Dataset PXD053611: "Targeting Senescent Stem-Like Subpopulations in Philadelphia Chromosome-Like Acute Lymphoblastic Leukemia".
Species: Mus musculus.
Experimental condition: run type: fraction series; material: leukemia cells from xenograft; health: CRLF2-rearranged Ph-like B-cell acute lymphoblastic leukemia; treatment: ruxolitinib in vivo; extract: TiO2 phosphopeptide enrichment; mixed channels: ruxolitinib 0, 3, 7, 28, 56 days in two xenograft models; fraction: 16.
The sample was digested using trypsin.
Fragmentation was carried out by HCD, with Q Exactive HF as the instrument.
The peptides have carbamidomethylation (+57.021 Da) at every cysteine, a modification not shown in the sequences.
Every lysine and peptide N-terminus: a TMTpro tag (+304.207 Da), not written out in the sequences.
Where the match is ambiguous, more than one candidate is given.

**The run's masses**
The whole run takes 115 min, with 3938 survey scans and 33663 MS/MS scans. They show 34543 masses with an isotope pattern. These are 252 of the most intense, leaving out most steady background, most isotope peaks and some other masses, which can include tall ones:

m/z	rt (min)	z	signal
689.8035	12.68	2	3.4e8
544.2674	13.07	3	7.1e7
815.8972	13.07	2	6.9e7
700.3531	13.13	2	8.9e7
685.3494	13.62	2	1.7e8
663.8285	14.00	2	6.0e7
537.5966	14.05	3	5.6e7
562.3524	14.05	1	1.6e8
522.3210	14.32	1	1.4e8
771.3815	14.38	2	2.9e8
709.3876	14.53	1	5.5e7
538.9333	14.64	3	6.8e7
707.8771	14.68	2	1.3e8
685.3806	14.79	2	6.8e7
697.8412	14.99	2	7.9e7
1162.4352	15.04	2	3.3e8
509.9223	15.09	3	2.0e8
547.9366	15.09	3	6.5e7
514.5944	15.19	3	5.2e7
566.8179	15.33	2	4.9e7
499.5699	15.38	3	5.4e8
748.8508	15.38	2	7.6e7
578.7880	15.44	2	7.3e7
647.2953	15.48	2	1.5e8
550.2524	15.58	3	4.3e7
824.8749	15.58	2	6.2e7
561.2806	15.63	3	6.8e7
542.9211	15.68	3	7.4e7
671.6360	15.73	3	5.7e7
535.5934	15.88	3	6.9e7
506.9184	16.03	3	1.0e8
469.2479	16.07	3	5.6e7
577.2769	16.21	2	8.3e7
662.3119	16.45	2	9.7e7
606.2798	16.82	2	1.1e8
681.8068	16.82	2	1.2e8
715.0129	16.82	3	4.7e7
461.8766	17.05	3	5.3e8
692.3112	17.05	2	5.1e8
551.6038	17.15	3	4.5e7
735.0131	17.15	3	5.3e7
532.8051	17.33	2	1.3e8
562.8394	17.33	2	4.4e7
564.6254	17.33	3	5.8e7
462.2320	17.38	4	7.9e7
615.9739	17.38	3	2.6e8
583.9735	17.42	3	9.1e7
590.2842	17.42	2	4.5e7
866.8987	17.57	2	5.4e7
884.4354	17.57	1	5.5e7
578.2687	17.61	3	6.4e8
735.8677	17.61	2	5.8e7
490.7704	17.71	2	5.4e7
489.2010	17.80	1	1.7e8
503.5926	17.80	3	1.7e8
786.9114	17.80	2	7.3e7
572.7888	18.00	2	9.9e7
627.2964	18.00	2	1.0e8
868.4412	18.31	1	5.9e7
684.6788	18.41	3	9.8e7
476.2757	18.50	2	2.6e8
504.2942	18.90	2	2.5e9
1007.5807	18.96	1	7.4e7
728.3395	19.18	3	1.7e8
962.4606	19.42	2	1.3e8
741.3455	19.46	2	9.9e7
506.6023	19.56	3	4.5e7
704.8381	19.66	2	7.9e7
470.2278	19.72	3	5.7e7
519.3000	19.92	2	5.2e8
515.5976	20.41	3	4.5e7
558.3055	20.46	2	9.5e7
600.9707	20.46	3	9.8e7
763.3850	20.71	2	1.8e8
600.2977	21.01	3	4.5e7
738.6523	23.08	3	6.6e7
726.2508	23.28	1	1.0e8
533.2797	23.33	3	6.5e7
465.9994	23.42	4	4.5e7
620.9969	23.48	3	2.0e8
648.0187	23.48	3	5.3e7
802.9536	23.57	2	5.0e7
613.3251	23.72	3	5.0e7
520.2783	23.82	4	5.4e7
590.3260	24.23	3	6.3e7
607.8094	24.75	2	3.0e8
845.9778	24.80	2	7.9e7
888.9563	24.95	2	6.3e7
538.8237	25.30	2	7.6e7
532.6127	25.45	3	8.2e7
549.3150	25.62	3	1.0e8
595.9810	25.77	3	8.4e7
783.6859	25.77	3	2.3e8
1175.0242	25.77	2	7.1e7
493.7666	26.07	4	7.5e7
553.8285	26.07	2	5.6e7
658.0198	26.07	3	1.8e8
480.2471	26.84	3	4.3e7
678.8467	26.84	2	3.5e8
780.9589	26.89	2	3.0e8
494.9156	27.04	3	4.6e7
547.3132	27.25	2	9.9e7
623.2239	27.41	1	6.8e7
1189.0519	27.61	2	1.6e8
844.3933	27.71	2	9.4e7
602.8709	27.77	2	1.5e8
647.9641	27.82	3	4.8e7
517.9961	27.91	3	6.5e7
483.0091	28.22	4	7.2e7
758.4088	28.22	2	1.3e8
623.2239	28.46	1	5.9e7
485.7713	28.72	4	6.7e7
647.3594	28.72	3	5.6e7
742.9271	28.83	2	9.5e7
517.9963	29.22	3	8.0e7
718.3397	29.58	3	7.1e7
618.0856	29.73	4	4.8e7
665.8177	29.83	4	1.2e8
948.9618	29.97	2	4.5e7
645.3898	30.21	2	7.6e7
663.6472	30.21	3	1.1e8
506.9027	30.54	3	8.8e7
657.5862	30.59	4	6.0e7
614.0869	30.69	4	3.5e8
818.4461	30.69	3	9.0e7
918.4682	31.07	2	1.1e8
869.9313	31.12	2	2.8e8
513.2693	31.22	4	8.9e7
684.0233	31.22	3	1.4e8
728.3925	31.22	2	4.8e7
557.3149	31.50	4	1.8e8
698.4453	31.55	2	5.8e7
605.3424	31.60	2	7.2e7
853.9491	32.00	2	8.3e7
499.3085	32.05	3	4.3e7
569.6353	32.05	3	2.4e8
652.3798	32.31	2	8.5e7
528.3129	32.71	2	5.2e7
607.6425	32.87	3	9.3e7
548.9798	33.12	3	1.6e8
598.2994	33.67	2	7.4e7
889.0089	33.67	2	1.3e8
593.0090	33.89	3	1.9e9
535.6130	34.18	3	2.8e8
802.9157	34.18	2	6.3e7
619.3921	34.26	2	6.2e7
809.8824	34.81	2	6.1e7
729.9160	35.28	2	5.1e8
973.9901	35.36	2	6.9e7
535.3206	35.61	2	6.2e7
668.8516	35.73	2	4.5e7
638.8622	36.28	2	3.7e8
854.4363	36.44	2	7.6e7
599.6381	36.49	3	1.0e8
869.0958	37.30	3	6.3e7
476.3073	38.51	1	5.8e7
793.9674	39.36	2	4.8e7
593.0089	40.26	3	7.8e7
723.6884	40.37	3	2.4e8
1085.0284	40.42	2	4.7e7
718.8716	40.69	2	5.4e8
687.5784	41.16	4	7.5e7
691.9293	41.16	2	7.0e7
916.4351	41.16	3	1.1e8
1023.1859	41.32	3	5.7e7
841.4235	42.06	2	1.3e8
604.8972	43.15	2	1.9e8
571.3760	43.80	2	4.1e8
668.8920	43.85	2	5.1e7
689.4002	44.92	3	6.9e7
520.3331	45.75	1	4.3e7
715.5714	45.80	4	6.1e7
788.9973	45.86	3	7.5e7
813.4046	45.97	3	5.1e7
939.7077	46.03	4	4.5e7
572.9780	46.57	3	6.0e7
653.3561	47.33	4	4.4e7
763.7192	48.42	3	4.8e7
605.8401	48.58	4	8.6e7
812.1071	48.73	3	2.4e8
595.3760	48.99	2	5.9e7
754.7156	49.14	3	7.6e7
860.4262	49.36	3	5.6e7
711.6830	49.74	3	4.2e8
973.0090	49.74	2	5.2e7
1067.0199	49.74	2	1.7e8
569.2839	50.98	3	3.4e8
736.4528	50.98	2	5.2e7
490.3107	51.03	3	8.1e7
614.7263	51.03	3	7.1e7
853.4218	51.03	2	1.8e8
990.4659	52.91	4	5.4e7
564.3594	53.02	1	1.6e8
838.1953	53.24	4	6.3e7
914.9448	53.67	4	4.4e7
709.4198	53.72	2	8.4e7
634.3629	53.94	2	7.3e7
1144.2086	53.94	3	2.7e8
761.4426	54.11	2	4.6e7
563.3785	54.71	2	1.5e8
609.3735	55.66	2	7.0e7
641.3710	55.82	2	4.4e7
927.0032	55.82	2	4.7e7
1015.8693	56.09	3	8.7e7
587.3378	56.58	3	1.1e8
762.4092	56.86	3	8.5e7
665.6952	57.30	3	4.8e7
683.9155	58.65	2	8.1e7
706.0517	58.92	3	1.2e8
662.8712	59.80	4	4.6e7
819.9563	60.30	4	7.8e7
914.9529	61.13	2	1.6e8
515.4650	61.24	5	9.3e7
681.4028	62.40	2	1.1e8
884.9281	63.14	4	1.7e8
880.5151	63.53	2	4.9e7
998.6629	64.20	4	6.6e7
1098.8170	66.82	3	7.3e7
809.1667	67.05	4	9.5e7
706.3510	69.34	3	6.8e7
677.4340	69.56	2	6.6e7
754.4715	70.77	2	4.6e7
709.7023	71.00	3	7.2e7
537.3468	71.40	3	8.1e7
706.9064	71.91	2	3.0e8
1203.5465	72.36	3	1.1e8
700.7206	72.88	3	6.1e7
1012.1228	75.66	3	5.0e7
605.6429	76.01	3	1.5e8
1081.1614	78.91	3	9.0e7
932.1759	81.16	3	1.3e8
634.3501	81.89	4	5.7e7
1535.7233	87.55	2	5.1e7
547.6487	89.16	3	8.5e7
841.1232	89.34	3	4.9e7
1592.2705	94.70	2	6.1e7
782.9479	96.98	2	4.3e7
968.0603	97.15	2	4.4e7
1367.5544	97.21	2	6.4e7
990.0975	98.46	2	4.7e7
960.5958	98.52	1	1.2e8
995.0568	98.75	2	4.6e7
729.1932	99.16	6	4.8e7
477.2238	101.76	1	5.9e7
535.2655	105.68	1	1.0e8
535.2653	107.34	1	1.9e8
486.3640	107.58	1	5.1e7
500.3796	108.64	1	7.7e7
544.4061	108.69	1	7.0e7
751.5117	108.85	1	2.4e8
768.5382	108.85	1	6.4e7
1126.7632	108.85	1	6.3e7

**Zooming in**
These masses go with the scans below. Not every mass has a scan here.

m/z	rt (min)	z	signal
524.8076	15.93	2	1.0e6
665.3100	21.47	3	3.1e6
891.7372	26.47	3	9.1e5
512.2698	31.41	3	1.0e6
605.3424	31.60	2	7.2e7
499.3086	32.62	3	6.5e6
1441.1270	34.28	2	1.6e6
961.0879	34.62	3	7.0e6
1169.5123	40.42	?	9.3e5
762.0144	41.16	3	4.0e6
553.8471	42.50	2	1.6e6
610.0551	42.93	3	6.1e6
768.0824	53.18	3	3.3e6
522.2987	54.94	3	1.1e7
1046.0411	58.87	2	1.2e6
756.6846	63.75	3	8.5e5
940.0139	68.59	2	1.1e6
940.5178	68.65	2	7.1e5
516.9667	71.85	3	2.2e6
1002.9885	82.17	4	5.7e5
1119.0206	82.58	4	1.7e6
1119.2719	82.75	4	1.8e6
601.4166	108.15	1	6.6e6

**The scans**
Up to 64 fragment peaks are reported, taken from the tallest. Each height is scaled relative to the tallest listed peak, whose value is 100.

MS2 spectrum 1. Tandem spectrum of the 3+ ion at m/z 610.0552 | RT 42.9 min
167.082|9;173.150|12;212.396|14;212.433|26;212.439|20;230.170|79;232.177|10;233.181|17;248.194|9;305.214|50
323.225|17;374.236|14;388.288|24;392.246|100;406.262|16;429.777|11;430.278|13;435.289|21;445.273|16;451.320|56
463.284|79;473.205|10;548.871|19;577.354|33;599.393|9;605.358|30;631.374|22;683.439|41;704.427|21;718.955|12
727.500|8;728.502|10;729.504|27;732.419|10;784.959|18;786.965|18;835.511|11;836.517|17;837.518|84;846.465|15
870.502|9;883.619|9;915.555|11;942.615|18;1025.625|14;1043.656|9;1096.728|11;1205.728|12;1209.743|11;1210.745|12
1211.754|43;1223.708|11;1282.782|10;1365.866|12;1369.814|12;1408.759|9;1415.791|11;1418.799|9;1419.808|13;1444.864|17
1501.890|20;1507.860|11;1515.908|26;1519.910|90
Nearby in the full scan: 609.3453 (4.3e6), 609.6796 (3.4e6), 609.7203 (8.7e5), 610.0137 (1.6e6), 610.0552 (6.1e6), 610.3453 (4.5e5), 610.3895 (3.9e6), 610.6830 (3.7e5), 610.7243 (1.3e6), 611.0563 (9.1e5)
ID: SAPATGGVKK (confidence 0.99)
Assignments: 305.214 -> whole tag, 392.246 -> b1, 435.289 -> a2, 445.273 -> b2-H2O, 451.320 -> y1, 463.284 -> b2, 548.871 -> y5^2, 599.393 -> y6^2, 631.374 -> b4, 683.439 -> y8^2, 704.427 -> a5, 718.955 -> y9^2, 732.419 -> b5, 846.465 -> b7, 883.619 -> y2, 1096.728 -> y5, 1365.866 -> y8

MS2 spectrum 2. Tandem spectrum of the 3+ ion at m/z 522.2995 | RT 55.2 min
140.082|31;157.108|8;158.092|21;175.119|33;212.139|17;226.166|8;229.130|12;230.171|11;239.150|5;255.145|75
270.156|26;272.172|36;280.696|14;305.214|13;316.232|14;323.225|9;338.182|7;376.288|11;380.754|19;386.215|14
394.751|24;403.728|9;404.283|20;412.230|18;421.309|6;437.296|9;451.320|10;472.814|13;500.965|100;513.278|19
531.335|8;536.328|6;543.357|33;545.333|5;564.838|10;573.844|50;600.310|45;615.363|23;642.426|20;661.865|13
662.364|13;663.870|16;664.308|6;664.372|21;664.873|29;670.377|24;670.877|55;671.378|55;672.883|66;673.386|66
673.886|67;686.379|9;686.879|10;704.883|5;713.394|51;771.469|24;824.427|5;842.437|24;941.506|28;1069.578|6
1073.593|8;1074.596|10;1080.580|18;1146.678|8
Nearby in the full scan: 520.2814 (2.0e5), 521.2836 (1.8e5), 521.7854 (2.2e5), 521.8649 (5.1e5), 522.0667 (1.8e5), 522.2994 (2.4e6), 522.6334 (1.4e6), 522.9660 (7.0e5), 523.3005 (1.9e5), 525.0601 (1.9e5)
ID: VRVELSTGM(+15.99)PR (confidence 0.99)
Assignments: 157.108 -> y1-H2O, 158.092 -> y1-NH3, 175.119 -> y1, 255.145 -> y2-NH3, 272.172 -> y2, 280.696 -> b2^2, 305.214 -> whole tag, 376.288 -> a1, 394.751 -> b4^2, 404.283 -> b1, 412.230 -> y4-CH4SO, 500.965 -> parent-CH4SO^3, 513.278 -> y5-CH4SO, 536.328 -> b7-H2O^2, 543.357 -> b2-NH3, 545.333 -> b7^2, 564.838 -> b8-H2O^2, 573.844 -> b8^2, 600.310 -> y6-CH4SO, 642.426 -> b3-NH3, 664.308 -> y6, 686.879 -> b10-H2O^2, 713.394 -> y7-CH4SO, 771.469 -> b4-NH3, 842.437 -> y8-CH4SO, 941.506 -> y9-CH4SO, 1146.678 -> b8

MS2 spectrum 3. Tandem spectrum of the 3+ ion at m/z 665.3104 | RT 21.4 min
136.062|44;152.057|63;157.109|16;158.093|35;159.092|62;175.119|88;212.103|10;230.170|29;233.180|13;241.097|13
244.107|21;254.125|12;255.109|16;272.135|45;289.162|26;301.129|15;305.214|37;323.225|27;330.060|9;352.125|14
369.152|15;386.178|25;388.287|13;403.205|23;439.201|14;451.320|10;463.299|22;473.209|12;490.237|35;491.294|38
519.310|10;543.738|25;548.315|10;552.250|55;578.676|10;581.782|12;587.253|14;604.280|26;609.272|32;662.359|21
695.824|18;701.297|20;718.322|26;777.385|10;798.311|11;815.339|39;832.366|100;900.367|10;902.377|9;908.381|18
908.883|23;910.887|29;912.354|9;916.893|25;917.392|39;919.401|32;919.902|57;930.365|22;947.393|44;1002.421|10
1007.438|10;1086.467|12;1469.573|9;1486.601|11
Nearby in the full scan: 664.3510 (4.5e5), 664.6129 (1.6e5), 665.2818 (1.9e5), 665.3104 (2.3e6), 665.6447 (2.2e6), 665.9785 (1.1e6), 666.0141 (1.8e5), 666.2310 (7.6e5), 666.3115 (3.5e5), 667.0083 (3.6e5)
ID: WGNN(+0.98)NRDNNNSNNR (confidence 0.85) / WGNNN(+0.98)RDNNNSNNR (confidence 0.15)
Too few site-determining ions to place the modification firmly.
Assignments (best match): 157.109 -> y1-H2O, 158.093 -> y1-NH3, 159.092 -> immonium W, 175.119 -> y1, 272.135 -> y2-NH3, 289.162 -> y2, 305.214 -> whole tag, 386.178 -> y3-NH3, 403.205 -> y3, 463.299 -> a1, 473.209 -> y4-NH3, 490.237 -> y4, 491.294 -> b1, 543.738 -> y9-NH3^2, 548.315 -> b2, 552.250 -> y9^2, 581.782 -> b7^2, 587.253 -> y5-NH3, 604.280 -> y5, 609.272 -> y10^2, 662.359 -> b3, 695.824 -> b9^2, 701.297 -> y6-NH3, 718.322 -> y6, 777.385 -> b4, 815.339 -> y7-NH3, 832.366 -> y7, 930.365 -> y8-NH3, 947.393 -> y8, 1086.467 -> y9-NH3, 1486.601 -> y13-NH3

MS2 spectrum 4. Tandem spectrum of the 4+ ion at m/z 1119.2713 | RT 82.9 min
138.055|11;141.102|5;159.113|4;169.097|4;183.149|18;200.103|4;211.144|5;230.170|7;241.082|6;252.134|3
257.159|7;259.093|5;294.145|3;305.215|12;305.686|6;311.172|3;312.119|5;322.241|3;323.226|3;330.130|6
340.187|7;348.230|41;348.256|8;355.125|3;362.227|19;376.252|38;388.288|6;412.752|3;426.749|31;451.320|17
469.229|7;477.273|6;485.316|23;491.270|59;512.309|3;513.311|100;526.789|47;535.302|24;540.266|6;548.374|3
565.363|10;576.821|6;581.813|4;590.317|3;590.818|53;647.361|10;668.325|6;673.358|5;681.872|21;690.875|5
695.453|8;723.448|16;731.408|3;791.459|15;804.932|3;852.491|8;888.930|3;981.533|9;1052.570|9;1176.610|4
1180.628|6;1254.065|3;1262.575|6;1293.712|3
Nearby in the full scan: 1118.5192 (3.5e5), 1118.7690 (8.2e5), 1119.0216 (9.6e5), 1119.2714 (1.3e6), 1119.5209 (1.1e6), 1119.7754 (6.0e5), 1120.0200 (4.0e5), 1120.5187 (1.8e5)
ID: AHPIEEAQLSVEENPATTCTDELENDCRS(+79.97)PENK with an M+2 precursor (confidence 0.98)
Assignments: 141.102 -> int PA-CO, 169.097 -> int PA, 183.149 -> int PI-CO, 200.103 -> int AQ, 211.144 -> int PI, 241.082 -> int EE-H2O, 257.159 -> b2^2, 259.093 -> int EE, 305.215 -> whole tag, 305.686 -> b3^2, 312.119 -> int EEA-H2O, 330.130 -> int EEA, 340.187 -> int PIE, 348.256 -> a1, 362.227 -> b4^2, 376.252 -> b1, 426.749 -> b5^2, 451.320 -> y1, 469.229 -> int PIEE, 485.316 -> a2, 491.270 -> b6^2, 513.311 -> b2, 526.789 -> b7^2, 540.266 -> int PIEEA, 565.363 -> y2, 581.813 -> b8-H2O^2, 590.818 -> b8^2, 647.361 -> b9^2, 668.325 -> int PIEEAQ, 681.872 -> b10-H2O^2, 690.875 -> b10^2, 695.453 -> a4, 723.448 -> b4, 731.408 -> b11-H2O^2, 791.459 -> y4, 804.932 -> b12^2, 852.491 -> b5, 888.930 -> y12-H3PO4^2, 981.533 -> b6, 1052.570 -> b7, 1176.610 -> y7-H3PO4, 1180.628 -> b8, 1293.712 -> b9

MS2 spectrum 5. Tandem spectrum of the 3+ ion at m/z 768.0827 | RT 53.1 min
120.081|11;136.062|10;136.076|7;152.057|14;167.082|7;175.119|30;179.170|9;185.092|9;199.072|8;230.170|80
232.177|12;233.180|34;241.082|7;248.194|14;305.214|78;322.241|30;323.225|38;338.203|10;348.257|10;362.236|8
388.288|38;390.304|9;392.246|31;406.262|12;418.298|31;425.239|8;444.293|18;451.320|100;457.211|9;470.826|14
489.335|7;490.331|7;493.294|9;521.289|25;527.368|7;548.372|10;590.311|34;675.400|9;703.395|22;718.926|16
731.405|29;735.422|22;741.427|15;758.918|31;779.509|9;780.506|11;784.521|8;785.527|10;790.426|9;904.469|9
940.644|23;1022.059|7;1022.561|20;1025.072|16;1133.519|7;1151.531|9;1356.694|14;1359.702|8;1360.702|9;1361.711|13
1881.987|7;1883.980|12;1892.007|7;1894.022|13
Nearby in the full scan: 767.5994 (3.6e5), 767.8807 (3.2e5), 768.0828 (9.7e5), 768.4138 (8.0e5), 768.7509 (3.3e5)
ID: SES(+79.97)LSNCSIGKK (confidence 0.80) / SESLS(+79.97)NCSIGKK (confidence 0.15)
Too few site-determining ions to place the modification firmly.
Assignments (best match): 305.214 -> whole tag, 392.246 -> b1, 451.320 -> y1, 470.826 -> y3^2, 493.294 -> a2, 521.289 -> b2, 527.368 -> y4^2, 590.311 -> b3-H3PO4, 703.395 -> b4-H3PO4, 735.422 -> parent-H3PO4^3, 790.426 -> b5-H3PO4, 904.469 -> b6-H3PO4, 940.644 -> y3, 1151.531 -> b8-H3PO4

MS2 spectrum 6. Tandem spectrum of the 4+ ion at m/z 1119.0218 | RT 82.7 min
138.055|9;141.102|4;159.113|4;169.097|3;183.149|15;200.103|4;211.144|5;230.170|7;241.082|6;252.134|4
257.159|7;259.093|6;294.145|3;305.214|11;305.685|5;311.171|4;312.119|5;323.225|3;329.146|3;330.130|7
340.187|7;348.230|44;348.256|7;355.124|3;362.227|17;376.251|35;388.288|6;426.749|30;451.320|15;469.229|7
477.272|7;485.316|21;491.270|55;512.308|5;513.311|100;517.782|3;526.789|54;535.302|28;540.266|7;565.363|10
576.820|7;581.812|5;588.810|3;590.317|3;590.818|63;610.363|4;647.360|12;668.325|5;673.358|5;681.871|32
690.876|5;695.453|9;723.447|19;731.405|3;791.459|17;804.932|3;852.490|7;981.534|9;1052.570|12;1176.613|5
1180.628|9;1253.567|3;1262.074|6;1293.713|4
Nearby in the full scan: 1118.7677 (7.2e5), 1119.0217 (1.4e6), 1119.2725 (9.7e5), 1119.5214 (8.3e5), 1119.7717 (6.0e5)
ID: AHPIEEAQLSVEENPATTCTDELENDCRS(+79.97)PENK with an M+1 precursor (confidence 0.99)
Assignments: 141.102 -> int PA-CO, 169.097 -> int PA, 183.149 -> int PI-CO, 200.103 -> int AQ, 211.144 -> int PI, 241.082 -> int EE-H2O, 257.159 -> b2^2, 259.093 -> int EE, 305.214 -> whole tag, 305.685 -> b3^2, 312.119 -> int EEA-H2O, 329.146 -> int EAQ, 330.130 -> int EEA, 340.187 -> int PIE, 348.256 -> a1, 362.227 -> b4^2, 376.251 -> b1, 426.749 -> b5^2, 451.320 -> y1, 469.229 -> int PIEE, 485.316 -> a2, 491.270 -> b6^2, 513.311 -> b2, 517.782 -> b7-H2O^2, 526.789 -> b7^2, 540.266 -> int PIEEA, 565.363 -> y2, 581.812 -> b8-H2O^2, 588.810 -> y7-H3PO4^2, 590.818 -> b8^2, 610.363 -> b3, 647.360 -> b9^2, 668.325 -> int PIEEAQ, 681.871 -> b10-H2O^2, 690.876 -> b10^2, 695.453 -> a4, 723.447 -> b4, 731.405 -> b11-H2O^2, 791.459 -> y4, 804.932 -> b12^2, 852.490 -> b5, 981.534 -> b6, 1052.570 -> b7, 1176.613 -> y7-H3PO4, 1180.628 -> b8, 1262.074 -> y19-H3PO4^2, 1293.713 -> b9

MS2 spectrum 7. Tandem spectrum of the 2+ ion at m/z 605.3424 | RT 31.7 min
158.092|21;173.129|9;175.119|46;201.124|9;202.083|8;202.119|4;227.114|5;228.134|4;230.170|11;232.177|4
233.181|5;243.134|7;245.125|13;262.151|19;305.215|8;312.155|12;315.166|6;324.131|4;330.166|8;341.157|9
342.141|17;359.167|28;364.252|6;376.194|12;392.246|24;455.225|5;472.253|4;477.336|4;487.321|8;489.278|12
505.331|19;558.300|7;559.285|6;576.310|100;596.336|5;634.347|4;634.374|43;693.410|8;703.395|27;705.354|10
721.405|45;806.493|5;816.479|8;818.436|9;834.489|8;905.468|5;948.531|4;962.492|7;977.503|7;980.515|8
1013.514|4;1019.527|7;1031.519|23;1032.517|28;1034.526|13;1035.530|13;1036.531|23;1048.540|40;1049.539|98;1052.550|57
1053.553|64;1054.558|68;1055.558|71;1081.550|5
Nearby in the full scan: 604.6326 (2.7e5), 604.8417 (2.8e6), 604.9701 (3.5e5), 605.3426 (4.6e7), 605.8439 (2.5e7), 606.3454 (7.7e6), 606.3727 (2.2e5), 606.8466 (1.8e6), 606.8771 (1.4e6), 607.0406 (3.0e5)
ID: SLESINSR (confidence 0.99)
Assignments: 158.092 -> y1-NH3, 173.129 -> int SI-CO, 175.119 -> y1, 201.124 -> int SI, 202.083 -> int NS, 228.134 -> int IN, 243.134 -> int LE, 245.125 -> y2-NH3, 262.151 -> y2, 305.215 -> whole tag, 312.155 -> int LES-H2O, 315.166 -> int SIN, 330.166 -> int LES, 359.167 -> y3-NH3, 364.252 -> a1, 376.194 -> y3, 392.246 -> b1, 472.253 -> y4-NH3, 477.336 -> a2, 487.321 -> b2-H2O, 489.278 -> y4, 505.331 -> b2, 558.300 -> y5-H2O, 559.285 -> y5-NH3, 576.310 -> y5, 596.336 -> parent-H2O^2, 634.374 -> b3, 693.410 -> a4, 703.395 -> b4-H2O, 705.354 -> y6, 721.405 -> b4, 806.493 -> a5, 816.479 -> b5-H2O, 818.436 -> y7, 834.489 -> b5, 948.531 -> b6

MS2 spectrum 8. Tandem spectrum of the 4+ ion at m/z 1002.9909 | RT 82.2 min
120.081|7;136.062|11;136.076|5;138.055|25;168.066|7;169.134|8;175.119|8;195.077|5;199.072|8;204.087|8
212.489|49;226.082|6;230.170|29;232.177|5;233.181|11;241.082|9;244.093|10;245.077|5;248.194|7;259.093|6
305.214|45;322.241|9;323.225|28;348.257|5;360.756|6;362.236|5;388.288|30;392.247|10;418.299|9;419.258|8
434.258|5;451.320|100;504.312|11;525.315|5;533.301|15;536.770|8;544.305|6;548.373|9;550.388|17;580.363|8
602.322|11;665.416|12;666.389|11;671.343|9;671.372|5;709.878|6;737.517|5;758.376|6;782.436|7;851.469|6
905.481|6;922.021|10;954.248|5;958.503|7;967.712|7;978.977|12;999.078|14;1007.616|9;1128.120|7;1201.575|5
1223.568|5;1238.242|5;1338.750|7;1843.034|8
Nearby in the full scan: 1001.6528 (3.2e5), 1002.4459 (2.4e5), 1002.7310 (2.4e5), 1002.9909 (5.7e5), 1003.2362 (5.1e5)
ID: NNS(+79.97)S(+79.97)SSNIENELEEPKETTEGTELRK with an M+1 precursor (confidence 0.25) / NNS(+79.97)SS(+79.97)SNIENELEEPKETTEGTELRK with an M+1 precursor (confidence 0.20) / NNS(+79.97)SSS(+79.97)NIENELEEPKETTEGTELRK with an M+1 precursor (confidence 0.20) / NNSS(+79.97)S(+79.97)SNIENELEEPKETTEGTELRK with an M+1 precursor (confidence 0.05)
Too few site-determining ions to place the modification firmly.
Assignments (best match): 305.214 -> whole tag, 360.756 -> y3^2, 419.258 -> b1, 451.320 -> y1, 504.312 -> y6^2, 533.301 -> b2, 602.322 -> b3-H3PO4, 666.389 -> y12^3, 999.078 -> y12^2, 1007.616 -> y6, 1128.120 -> y14^2, 1338.750 -> y9

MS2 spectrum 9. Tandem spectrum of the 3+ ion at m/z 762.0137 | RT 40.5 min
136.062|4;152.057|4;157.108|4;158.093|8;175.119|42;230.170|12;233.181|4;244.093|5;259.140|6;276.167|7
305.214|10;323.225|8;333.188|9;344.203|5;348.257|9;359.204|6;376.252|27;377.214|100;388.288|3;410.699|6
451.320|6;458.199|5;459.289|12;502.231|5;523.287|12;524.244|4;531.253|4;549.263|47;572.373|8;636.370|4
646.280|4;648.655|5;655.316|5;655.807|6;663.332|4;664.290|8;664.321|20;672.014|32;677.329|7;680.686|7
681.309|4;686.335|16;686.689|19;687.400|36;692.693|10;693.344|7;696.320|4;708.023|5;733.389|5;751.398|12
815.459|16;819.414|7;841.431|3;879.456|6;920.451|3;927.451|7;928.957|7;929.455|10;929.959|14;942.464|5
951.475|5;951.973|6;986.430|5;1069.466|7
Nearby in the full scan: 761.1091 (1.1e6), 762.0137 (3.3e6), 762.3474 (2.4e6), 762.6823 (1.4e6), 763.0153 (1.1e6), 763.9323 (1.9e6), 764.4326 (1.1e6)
ID: AM(+15.99)LDQLM(+15.99)GTS(+79.97)RDGDTTR (confidence 0.65) / AM(+15.99)LDQLM(+15.99)GT(+79.97)SRDGDTTR (confidence 0.35)
Too few site-determining ions to place the modification firmly.
Assignments (best match): 157.108 -> y1-H2O, 158.093 -> y1-NH3, 175.119 -> y1, 244.093 -> int DQ, 259.140 -> y2-NH3, 276.167 -> y2, 305.214 -> whole tag, 348.257 -> a1, 359.204 -> y3-H2O, 376.252 -> b1, 377.214 -> y3, 410.699 -> y7^2, 459.289 -> b2-CH4SO, 523.287 -> b2, 524.244 -> y10-H3PO4^2, 531.253 -> y5-H2O, 549.263 -> y5, 572.373 -> b3-CH4SO, 636.370 -> b3, 646.280 -> y6-H2O, 664.290 -> y6, 687.400 -> b4-CH4SO, 733.389 -> b4-H2O, 751.398 -> b4, 815.459 -> b5-CH4SO, 879.456 -> b5

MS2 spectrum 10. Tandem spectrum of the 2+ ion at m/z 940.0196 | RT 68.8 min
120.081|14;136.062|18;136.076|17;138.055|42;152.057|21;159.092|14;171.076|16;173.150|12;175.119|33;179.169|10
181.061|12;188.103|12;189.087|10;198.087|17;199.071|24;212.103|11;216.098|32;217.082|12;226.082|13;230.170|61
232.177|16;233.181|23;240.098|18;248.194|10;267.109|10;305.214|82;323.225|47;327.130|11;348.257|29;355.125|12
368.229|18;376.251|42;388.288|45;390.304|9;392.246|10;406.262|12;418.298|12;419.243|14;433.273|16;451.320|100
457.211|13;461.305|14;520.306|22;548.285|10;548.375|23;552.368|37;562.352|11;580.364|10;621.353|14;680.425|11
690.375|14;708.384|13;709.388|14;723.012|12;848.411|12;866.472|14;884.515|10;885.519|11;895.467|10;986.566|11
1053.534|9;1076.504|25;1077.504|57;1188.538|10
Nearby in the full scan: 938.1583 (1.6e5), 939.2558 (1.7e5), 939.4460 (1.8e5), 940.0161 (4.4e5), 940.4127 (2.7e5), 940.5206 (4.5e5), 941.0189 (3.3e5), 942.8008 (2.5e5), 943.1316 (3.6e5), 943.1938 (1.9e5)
ID: AGSTSWTGFQTK (confidence 0.90)
Assignments: 120.081 -> immonium F, 159.092 -> immonium W, 305.214 -> whole tag, 348.257 -> a1, 376.251 -> b1, 433.273 -> b2, 451.320 -> y1, 520.306 -> b3, 552.368 -> y2, 621.353 -> b4, 680.425 -> y3, 690.375 -> b5-H2O, 708.384 -> b5, 884.515 -> y5, 885.519 -> y5 13C

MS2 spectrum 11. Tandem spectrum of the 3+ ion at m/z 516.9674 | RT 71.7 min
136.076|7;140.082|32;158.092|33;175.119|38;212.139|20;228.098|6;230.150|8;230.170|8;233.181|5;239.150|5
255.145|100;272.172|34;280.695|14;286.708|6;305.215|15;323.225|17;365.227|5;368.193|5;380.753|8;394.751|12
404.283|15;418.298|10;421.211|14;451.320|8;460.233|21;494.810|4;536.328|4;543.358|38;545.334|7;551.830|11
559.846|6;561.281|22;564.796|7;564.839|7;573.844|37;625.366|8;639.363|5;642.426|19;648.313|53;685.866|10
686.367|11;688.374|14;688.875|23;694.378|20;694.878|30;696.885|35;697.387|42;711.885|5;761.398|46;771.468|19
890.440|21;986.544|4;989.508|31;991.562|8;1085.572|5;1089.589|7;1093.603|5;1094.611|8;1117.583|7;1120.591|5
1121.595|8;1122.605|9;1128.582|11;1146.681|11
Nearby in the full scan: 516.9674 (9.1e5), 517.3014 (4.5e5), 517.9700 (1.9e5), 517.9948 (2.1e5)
Against scan 2, the neutral mass is about 16.00 Da lighter. The peaks in common include that scan's b1, b2^2, b4^2, b7^2, b8, b8^2, y1 and y2. Moved by the same mass: scan 2's y6 to 648.313.
ID: VRVELSTGMPR (confidence 0.99)
Assignments: 158.092 -> y1-NH3, 175.119 -> y1, 255.145 -> y2-NH3, 272.172 -> y2, 280.695 -> b2^2, 305.215 -> whole tag, 394.751 -> b4^2, 404.283 -> b1, 460.233 -> y4, 494.810 -> b6^2, 536.328 -> b7-H2O^2, 543.358 -> b2-NH3, 545.334 -> b7^2, 561.281 -> y5, 564.796 -> y10-NH3^2, 564.839 -> b8-H2O^2, 573.844 -> b8^2, 639.363 -> b9^2, 642.426 -> b3-NH3, 648.313 -> y6, 761.398 -> y7, 771.468 -> b4-NH3, 890.440 -> y8, 989.508 -> y9, 1128.582 -> y10-NH3, 1146.681 -> b8

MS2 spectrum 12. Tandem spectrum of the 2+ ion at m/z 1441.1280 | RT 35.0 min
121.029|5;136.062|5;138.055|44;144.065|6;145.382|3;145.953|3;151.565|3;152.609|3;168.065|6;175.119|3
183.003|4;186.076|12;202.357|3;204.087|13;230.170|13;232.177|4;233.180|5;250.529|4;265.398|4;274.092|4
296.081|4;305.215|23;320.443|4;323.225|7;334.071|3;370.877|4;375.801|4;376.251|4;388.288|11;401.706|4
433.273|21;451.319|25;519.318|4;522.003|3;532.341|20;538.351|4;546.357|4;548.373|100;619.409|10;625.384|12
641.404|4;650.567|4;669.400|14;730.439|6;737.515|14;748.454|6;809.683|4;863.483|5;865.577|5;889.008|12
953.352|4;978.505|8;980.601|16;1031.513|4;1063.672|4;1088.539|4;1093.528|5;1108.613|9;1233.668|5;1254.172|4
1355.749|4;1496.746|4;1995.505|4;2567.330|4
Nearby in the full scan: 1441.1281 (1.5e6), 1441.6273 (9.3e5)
ID: KQES(+79.97)S(+79.97)DDDDDDDEAPK (confidence 0.99)
Assignments: 305.215 -> whole tag, 451.319 -> y1, 548.373 -> y2, 619.409 -> y3, 730.439 -> y4-H2O, 737.515 -> b1, 748.454 -> y4, 863.483 -> y5, 865.577 -> b2, 978.505 -> y6, 1093.528 -> y7

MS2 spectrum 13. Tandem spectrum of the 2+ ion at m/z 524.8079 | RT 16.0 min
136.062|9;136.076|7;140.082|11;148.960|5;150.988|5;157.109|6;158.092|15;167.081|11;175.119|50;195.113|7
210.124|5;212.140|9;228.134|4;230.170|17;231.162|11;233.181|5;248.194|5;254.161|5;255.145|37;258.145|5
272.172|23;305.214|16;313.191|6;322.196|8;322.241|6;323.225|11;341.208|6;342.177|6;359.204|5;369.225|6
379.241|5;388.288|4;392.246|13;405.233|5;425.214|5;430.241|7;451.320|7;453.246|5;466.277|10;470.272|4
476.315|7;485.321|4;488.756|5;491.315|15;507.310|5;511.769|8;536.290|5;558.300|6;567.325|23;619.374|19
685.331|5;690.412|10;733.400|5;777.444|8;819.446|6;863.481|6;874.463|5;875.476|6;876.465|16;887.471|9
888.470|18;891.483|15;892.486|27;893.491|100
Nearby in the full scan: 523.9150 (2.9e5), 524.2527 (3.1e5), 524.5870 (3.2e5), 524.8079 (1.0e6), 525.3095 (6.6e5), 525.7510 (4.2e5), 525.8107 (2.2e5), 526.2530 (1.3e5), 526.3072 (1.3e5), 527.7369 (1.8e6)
ID: SVQASPR (confidence 0.99)
Assignments: 157.109 -> y1-H2O, 158.092 -> y1-NH3, 175.119 -> y1, 254.161 -> y2-H2O, 255.145 -> y2-NH3, 272.172 -> y2, 305.214 -> whole tag, 342.177 -> y3-NH3, 359.204 -> y3, 392.246 -> b1, 430.241 -> y4, 491.315 -> b2, 558.300 -> y5, 619.374 -> b3, 690.412 -> b4, 777.444 -> b5

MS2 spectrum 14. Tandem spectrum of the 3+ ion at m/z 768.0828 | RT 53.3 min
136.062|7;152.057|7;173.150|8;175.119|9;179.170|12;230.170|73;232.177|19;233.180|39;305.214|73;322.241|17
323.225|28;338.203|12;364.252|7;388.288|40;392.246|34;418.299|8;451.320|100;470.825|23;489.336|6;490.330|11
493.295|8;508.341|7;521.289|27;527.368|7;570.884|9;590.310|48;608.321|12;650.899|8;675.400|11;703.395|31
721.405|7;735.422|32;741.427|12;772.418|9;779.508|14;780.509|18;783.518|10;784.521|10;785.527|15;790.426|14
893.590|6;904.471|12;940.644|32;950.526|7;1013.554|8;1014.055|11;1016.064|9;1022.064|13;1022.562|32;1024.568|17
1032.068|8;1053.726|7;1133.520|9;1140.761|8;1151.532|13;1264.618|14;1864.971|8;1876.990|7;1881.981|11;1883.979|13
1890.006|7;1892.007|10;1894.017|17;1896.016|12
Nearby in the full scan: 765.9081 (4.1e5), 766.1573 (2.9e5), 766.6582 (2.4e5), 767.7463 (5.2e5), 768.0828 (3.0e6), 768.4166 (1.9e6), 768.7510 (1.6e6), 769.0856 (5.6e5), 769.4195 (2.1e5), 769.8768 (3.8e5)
ID: SESLS(+79.97)NCSIGKK (confidence 0.98)
Assignments: 305.214 -> whole tag, 364.252 -> a1, 392.246 -> b1, 451.320 -> y1, 470.825 -> y3^2, 493.295 -> a2, 521.289 -> b2, 527.368 -> y4^2, 570.884 -> y5^2, 590.310 -> b3-H2O, 608.321 -> b3, 650.899 -> y6^2, 703.395 -> b4-H2O, 721.405 -> b4, 735.422 -> parent-H3PO4^3, 790.426 -> b5-H3PO4, 904.471 -> b6-H3PO4, 940.644 -> y3, 1053.726 -> y4, 1140.761 -> y5, 1151.532 -> b8-H3PO4, 1264.618 -> b9-H3PO4

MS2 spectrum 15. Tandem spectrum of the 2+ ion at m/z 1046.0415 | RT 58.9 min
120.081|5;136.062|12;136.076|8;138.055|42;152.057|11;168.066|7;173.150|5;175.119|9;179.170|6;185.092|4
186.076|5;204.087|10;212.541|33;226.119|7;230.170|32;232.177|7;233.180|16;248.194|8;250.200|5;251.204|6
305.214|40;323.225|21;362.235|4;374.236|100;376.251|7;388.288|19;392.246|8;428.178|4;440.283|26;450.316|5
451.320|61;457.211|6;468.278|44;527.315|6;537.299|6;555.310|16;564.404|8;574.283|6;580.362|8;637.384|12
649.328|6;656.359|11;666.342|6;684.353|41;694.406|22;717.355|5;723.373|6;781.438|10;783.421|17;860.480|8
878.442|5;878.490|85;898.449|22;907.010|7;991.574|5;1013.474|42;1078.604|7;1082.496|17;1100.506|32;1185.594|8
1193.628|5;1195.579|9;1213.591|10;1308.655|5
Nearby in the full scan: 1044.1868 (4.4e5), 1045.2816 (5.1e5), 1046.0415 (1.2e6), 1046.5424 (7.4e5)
ID: YSEVDDSLPSGGEK (confidence 0.99)
Assignments: 136.076 -> immonium Y, 185.092 -> int PS, 305.214 -> whole tag, 428.178 -> int PSGGE, 440.283 -> a1, 451.320 -> y1, 468.278 -> b1, 527.315 -> a2, 537.299 -> b2-H2O, 555.310 -> b2, 580.362 -> y2, 637.384 -> y3, 656.359 -> a3, 666.342 -> b3-H2O, 684.353 -> b3, 694.406 -> y4, 781.438 -> y5, 783.421 -> b4, 860.480 -> y6-H2O, 878.490 -> y6, 898.449 -> b5, 991.574 -> y7, 1013.474 -> b6, 1078.604 -> y8, 1082.496 -> b7-H2O, 1100.506 -> b7, 1185.594 -> a8, 1193.628 -> y9, 1195.579 -> b8-H2O, 1213.591 -> b8, 1308.655 -> y10

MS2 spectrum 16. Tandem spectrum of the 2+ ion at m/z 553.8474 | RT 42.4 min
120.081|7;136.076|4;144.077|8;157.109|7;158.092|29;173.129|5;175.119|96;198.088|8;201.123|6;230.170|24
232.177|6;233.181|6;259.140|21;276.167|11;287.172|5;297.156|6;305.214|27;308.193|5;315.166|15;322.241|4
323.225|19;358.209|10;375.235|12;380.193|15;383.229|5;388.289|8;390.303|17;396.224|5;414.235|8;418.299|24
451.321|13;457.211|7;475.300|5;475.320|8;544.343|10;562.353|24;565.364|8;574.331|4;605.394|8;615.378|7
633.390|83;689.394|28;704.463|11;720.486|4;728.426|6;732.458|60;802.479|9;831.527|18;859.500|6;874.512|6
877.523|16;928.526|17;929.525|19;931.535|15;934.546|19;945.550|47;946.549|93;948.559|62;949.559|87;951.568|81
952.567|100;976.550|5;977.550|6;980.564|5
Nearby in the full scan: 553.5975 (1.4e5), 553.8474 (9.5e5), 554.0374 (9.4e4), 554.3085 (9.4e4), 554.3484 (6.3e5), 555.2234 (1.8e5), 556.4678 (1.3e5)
ID: LGSAVVTR (confidence 0.99)
Assignments: 157.109 -> y1-H2O, 158.092 -> y1-NH3, 175.119 -> y1, 259.140 -> y2-NH3, 276.167 -> y2, 305.214 -> whole tag, 315.166 -> int GSAV, 358.209 -> y3-NH3, 375.235 -> y3, 390.303 -> a1, 418.299 -> b1, 475.320 -> b2, 544.343 -> b3-H2O, 562.353 -> b3, 605.394 -> a4, 615.378 -> b4-H2O, 633.390 -> b4, 689.394 -> y7, 704.463 -> a5, 732.458 -> b5, 831.527 -> b6

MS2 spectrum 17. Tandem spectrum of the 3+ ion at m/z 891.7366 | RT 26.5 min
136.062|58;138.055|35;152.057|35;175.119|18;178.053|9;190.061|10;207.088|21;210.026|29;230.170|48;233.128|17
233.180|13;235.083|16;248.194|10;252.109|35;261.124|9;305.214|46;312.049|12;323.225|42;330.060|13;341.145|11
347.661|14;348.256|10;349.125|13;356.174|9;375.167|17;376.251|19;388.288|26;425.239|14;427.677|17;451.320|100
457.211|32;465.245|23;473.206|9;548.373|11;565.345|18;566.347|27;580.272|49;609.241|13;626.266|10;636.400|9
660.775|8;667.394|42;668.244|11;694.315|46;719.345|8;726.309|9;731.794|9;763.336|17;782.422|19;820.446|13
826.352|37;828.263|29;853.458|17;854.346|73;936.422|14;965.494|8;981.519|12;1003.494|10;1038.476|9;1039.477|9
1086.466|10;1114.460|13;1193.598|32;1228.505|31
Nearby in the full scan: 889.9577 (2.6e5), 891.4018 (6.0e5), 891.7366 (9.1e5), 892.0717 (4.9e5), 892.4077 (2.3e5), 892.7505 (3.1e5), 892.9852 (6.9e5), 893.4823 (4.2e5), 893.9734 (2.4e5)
ID: CDNCPYNHNPDQADTDK with an M+1 precursor (confidence 0.90) / CDNCPYNHN(+0.98)PDQADTDK (confidence 0.10)
Either deamidation, or the instrument picked a heavier isotope.
Assignments (best match): 305.214 -> whole tag, 341.145 -> int PDQ, 375.167 -> int PYN, 451.320 -> y1, 465.245 -> b1, 566.347 -> y2, 580.272 -> b2, 626.266 -> int PYNHN, 667.394 -> y3, 694.315 -> b3, 731.794 -> b9-NH3^2, 782.422 -> y4, 826.352 -> a4, 853.458 -> y5, 854.346 -> b4, 981.519 -> y6, 1086.466 -> a6, 1114.460 -> b6, 1193.598 -> y8, 1228.505 -> b7

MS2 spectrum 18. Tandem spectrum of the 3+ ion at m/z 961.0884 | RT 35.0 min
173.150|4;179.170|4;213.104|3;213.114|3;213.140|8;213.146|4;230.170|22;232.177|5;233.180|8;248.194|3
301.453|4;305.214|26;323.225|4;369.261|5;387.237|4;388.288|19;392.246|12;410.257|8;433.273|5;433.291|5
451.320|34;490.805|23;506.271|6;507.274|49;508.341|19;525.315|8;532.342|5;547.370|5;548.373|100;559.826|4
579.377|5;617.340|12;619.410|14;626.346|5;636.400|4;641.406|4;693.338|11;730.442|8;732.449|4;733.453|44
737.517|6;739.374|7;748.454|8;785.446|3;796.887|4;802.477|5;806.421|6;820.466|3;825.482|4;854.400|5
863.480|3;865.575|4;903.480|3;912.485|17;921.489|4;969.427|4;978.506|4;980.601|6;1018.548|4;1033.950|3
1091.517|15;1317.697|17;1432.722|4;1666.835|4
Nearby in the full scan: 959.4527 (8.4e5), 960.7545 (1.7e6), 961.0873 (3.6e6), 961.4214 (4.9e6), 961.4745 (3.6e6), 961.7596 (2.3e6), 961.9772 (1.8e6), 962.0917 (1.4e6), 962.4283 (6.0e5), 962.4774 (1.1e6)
Same neutral mass as scan 12, at another charge and at about the same time. Recurring here: that scan's b1, b2, y1, y2, y3, y4, y5 and y6.
ID: KQES(+79.97)S(+79.97)DDDDDDDEAPK (confidence 0.99)
Assignments: 305.214 -> whole tag, 369.261 -> b1^2, 433.291 -> b2^2, 451.320 -> y1, 548.373 -> y2, 619.410 -> y3, 730.442 -> y4-H2O, 737.517 -> b1, 748.454 -> y4, 863.480 -> y5, 865.575 -> b2, 978.506 -> y6

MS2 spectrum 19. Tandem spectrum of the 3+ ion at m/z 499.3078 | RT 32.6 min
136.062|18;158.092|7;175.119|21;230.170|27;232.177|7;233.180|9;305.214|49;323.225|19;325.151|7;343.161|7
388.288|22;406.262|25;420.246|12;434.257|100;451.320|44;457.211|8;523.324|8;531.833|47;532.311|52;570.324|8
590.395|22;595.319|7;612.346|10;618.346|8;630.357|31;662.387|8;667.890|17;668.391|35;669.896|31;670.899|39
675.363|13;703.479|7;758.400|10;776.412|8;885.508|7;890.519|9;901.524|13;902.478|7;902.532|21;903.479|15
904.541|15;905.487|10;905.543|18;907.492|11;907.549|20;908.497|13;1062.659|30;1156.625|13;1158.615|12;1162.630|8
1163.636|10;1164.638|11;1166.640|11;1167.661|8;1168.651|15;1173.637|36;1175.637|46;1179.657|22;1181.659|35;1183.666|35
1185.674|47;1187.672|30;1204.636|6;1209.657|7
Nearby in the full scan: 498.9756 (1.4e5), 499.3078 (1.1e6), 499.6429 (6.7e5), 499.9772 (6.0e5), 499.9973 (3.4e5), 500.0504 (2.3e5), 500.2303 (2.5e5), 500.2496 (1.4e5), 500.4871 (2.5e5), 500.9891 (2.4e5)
ID: EPSGTLRK (confidence 0.98)
Assignments: 305.214 -> whole tag, 343.161 -> int PSGT, 406.262 -> a1, 434.257 -> b1, 451.320 -> y1, 523.324 -> y7-NH3^2, 531.833 -> y7^2, 590.395 -> y2-NH3, 612.346 -> int PSGTLR, 618.346 -> b3, 675.363 -> b4, 703.479 -> y3-NH3, 758.400 -> b5-H2O, 776.412 -> b5, 1062.659 -> y7

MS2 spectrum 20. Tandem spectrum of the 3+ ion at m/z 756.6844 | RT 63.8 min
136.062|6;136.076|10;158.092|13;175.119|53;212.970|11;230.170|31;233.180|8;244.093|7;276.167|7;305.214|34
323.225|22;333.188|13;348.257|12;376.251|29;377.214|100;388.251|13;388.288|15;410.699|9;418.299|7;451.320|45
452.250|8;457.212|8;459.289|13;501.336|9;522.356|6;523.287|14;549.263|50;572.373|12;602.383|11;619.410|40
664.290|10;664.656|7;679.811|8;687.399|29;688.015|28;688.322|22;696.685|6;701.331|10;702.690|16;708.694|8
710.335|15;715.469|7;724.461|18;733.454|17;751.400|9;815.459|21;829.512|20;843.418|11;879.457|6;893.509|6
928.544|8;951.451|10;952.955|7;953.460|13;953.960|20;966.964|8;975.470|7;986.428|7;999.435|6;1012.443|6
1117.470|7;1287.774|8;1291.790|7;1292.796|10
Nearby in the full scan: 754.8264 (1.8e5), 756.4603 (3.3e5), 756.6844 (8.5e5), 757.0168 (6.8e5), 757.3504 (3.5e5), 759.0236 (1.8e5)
ID: AM(+15.99)LDQLMGTS(+79.97)RDGDTTR (confidence 0.70) / AM(+15.99)LDQLMGT(+79.97)SRDGDTTR (confidence 0.30)
Too few site-determining ions to place the modification firmly.
Assignments (best match): 158.092 -> y1-NH3, 175.119 -> y1, 276.167 -> y2, 305.214 -> whole tag, 348.257 -> a1, 376.251 -> b1, 377.214 -> y3, 410.699 -> y7^2, 459.289 -> b2-CH4SO, 523.287 -> b2, 549.263 -> y5, 572.373 -> b3-CH4SO, 664.290 -> y6, 687.399 -> b4-CH4SO, 710.335 -> y13-H3PO4^2, 751.400 -> b4, 815.459 -> b5-CH4SO, 879.457 -> b5, 928.544 -> b6-CH4SO

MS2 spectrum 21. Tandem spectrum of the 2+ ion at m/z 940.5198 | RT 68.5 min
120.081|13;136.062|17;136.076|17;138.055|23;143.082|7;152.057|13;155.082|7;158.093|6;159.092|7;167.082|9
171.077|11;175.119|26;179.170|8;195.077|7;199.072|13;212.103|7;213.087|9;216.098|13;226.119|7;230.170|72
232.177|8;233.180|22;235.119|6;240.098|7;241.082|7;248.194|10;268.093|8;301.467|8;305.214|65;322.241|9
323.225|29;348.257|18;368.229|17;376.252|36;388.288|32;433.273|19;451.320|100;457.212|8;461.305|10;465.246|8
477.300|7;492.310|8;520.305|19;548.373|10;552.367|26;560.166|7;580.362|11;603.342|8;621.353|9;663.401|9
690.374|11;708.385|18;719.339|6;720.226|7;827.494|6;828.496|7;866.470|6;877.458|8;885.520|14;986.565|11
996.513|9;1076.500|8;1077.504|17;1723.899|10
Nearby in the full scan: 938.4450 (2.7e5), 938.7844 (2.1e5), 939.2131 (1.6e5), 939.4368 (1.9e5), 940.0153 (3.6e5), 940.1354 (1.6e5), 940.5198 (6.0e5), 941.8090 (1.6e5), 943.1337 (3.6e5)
ID: AGSTSWTGFQTK with an M+1 precursor (confidence 0.99)
Assignments: 120.081 -> immonium F, 159.092 -> immonium W, 305.214 -> whole tag, 348.257 -> a1, 376.252 -> b1, 433.273 -> b2, 451.320 -> y1, 492.310 -> a3, 520.305 -> b3, 552.367 -> y2, 603.342 -> b4-H2O, 621.353 -> b4, 663.401 -> y3-NH3, 690.374 -> b5-H2O, 708.385 -> b5, 827.494 -> y4, 828.496 -> y4 13C

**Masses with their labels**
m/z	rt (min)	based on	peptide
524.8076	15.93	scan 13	SVQASPR
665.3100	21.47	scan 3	WGNN(+0.98)NRDNNNSNNR (site uncertain)
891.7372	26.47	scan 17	CDNCPYNHNPDQADTDK with an M+1 precursor
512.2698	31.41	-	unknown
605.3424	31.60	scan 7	SLESINSR
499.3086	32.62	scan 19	EPSGTLRK
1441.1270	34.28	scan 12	KQES(+79.97)S(+79.97)DDDDDDDEAPK
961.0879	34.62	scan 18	KQES(+79.97)S(+79.97)DDDDDDDEAPK
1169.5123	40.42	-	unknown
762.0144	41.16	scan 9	AM(+15.99)LDQLM(+15.99)GTS(+79.97)RDGDTTR (site uncertain)
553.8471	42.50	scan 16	LGSAVVTR
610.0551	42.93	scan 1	SAPATGGVKK
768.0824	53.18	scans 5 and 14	SESLS(+79.97)NCSIGKK
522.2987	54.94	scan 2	VRVELSTGM(+15.99)PR
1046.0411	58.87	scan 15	YSEVDDSLPSGGEK
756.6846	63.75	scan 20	AM(+15.99)LDQLMGTS(+79.97)RDGDTTR (site uncertain)
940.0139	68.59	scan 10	AGSTSWTGFQTK
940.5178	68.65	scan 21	AGSTSWTGFQTK with an M+1 precursor
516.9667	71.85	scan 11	VRVELSTGMPR
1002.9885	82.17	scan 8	NNS(+79.97)S(+79.97)SSNIENELEEPKETTEGTELRK with an M+1 precursor (only a guess)
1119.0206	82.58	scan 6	AHPIEEAQLSVEENPATTCTDELENDCRS(+79.97)PENK with an M+1 precursor
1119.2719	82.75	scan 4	AHPIEEAQLSVEENPATTCTDELENDCRS(+79.97)PENK with an M+2 precursor
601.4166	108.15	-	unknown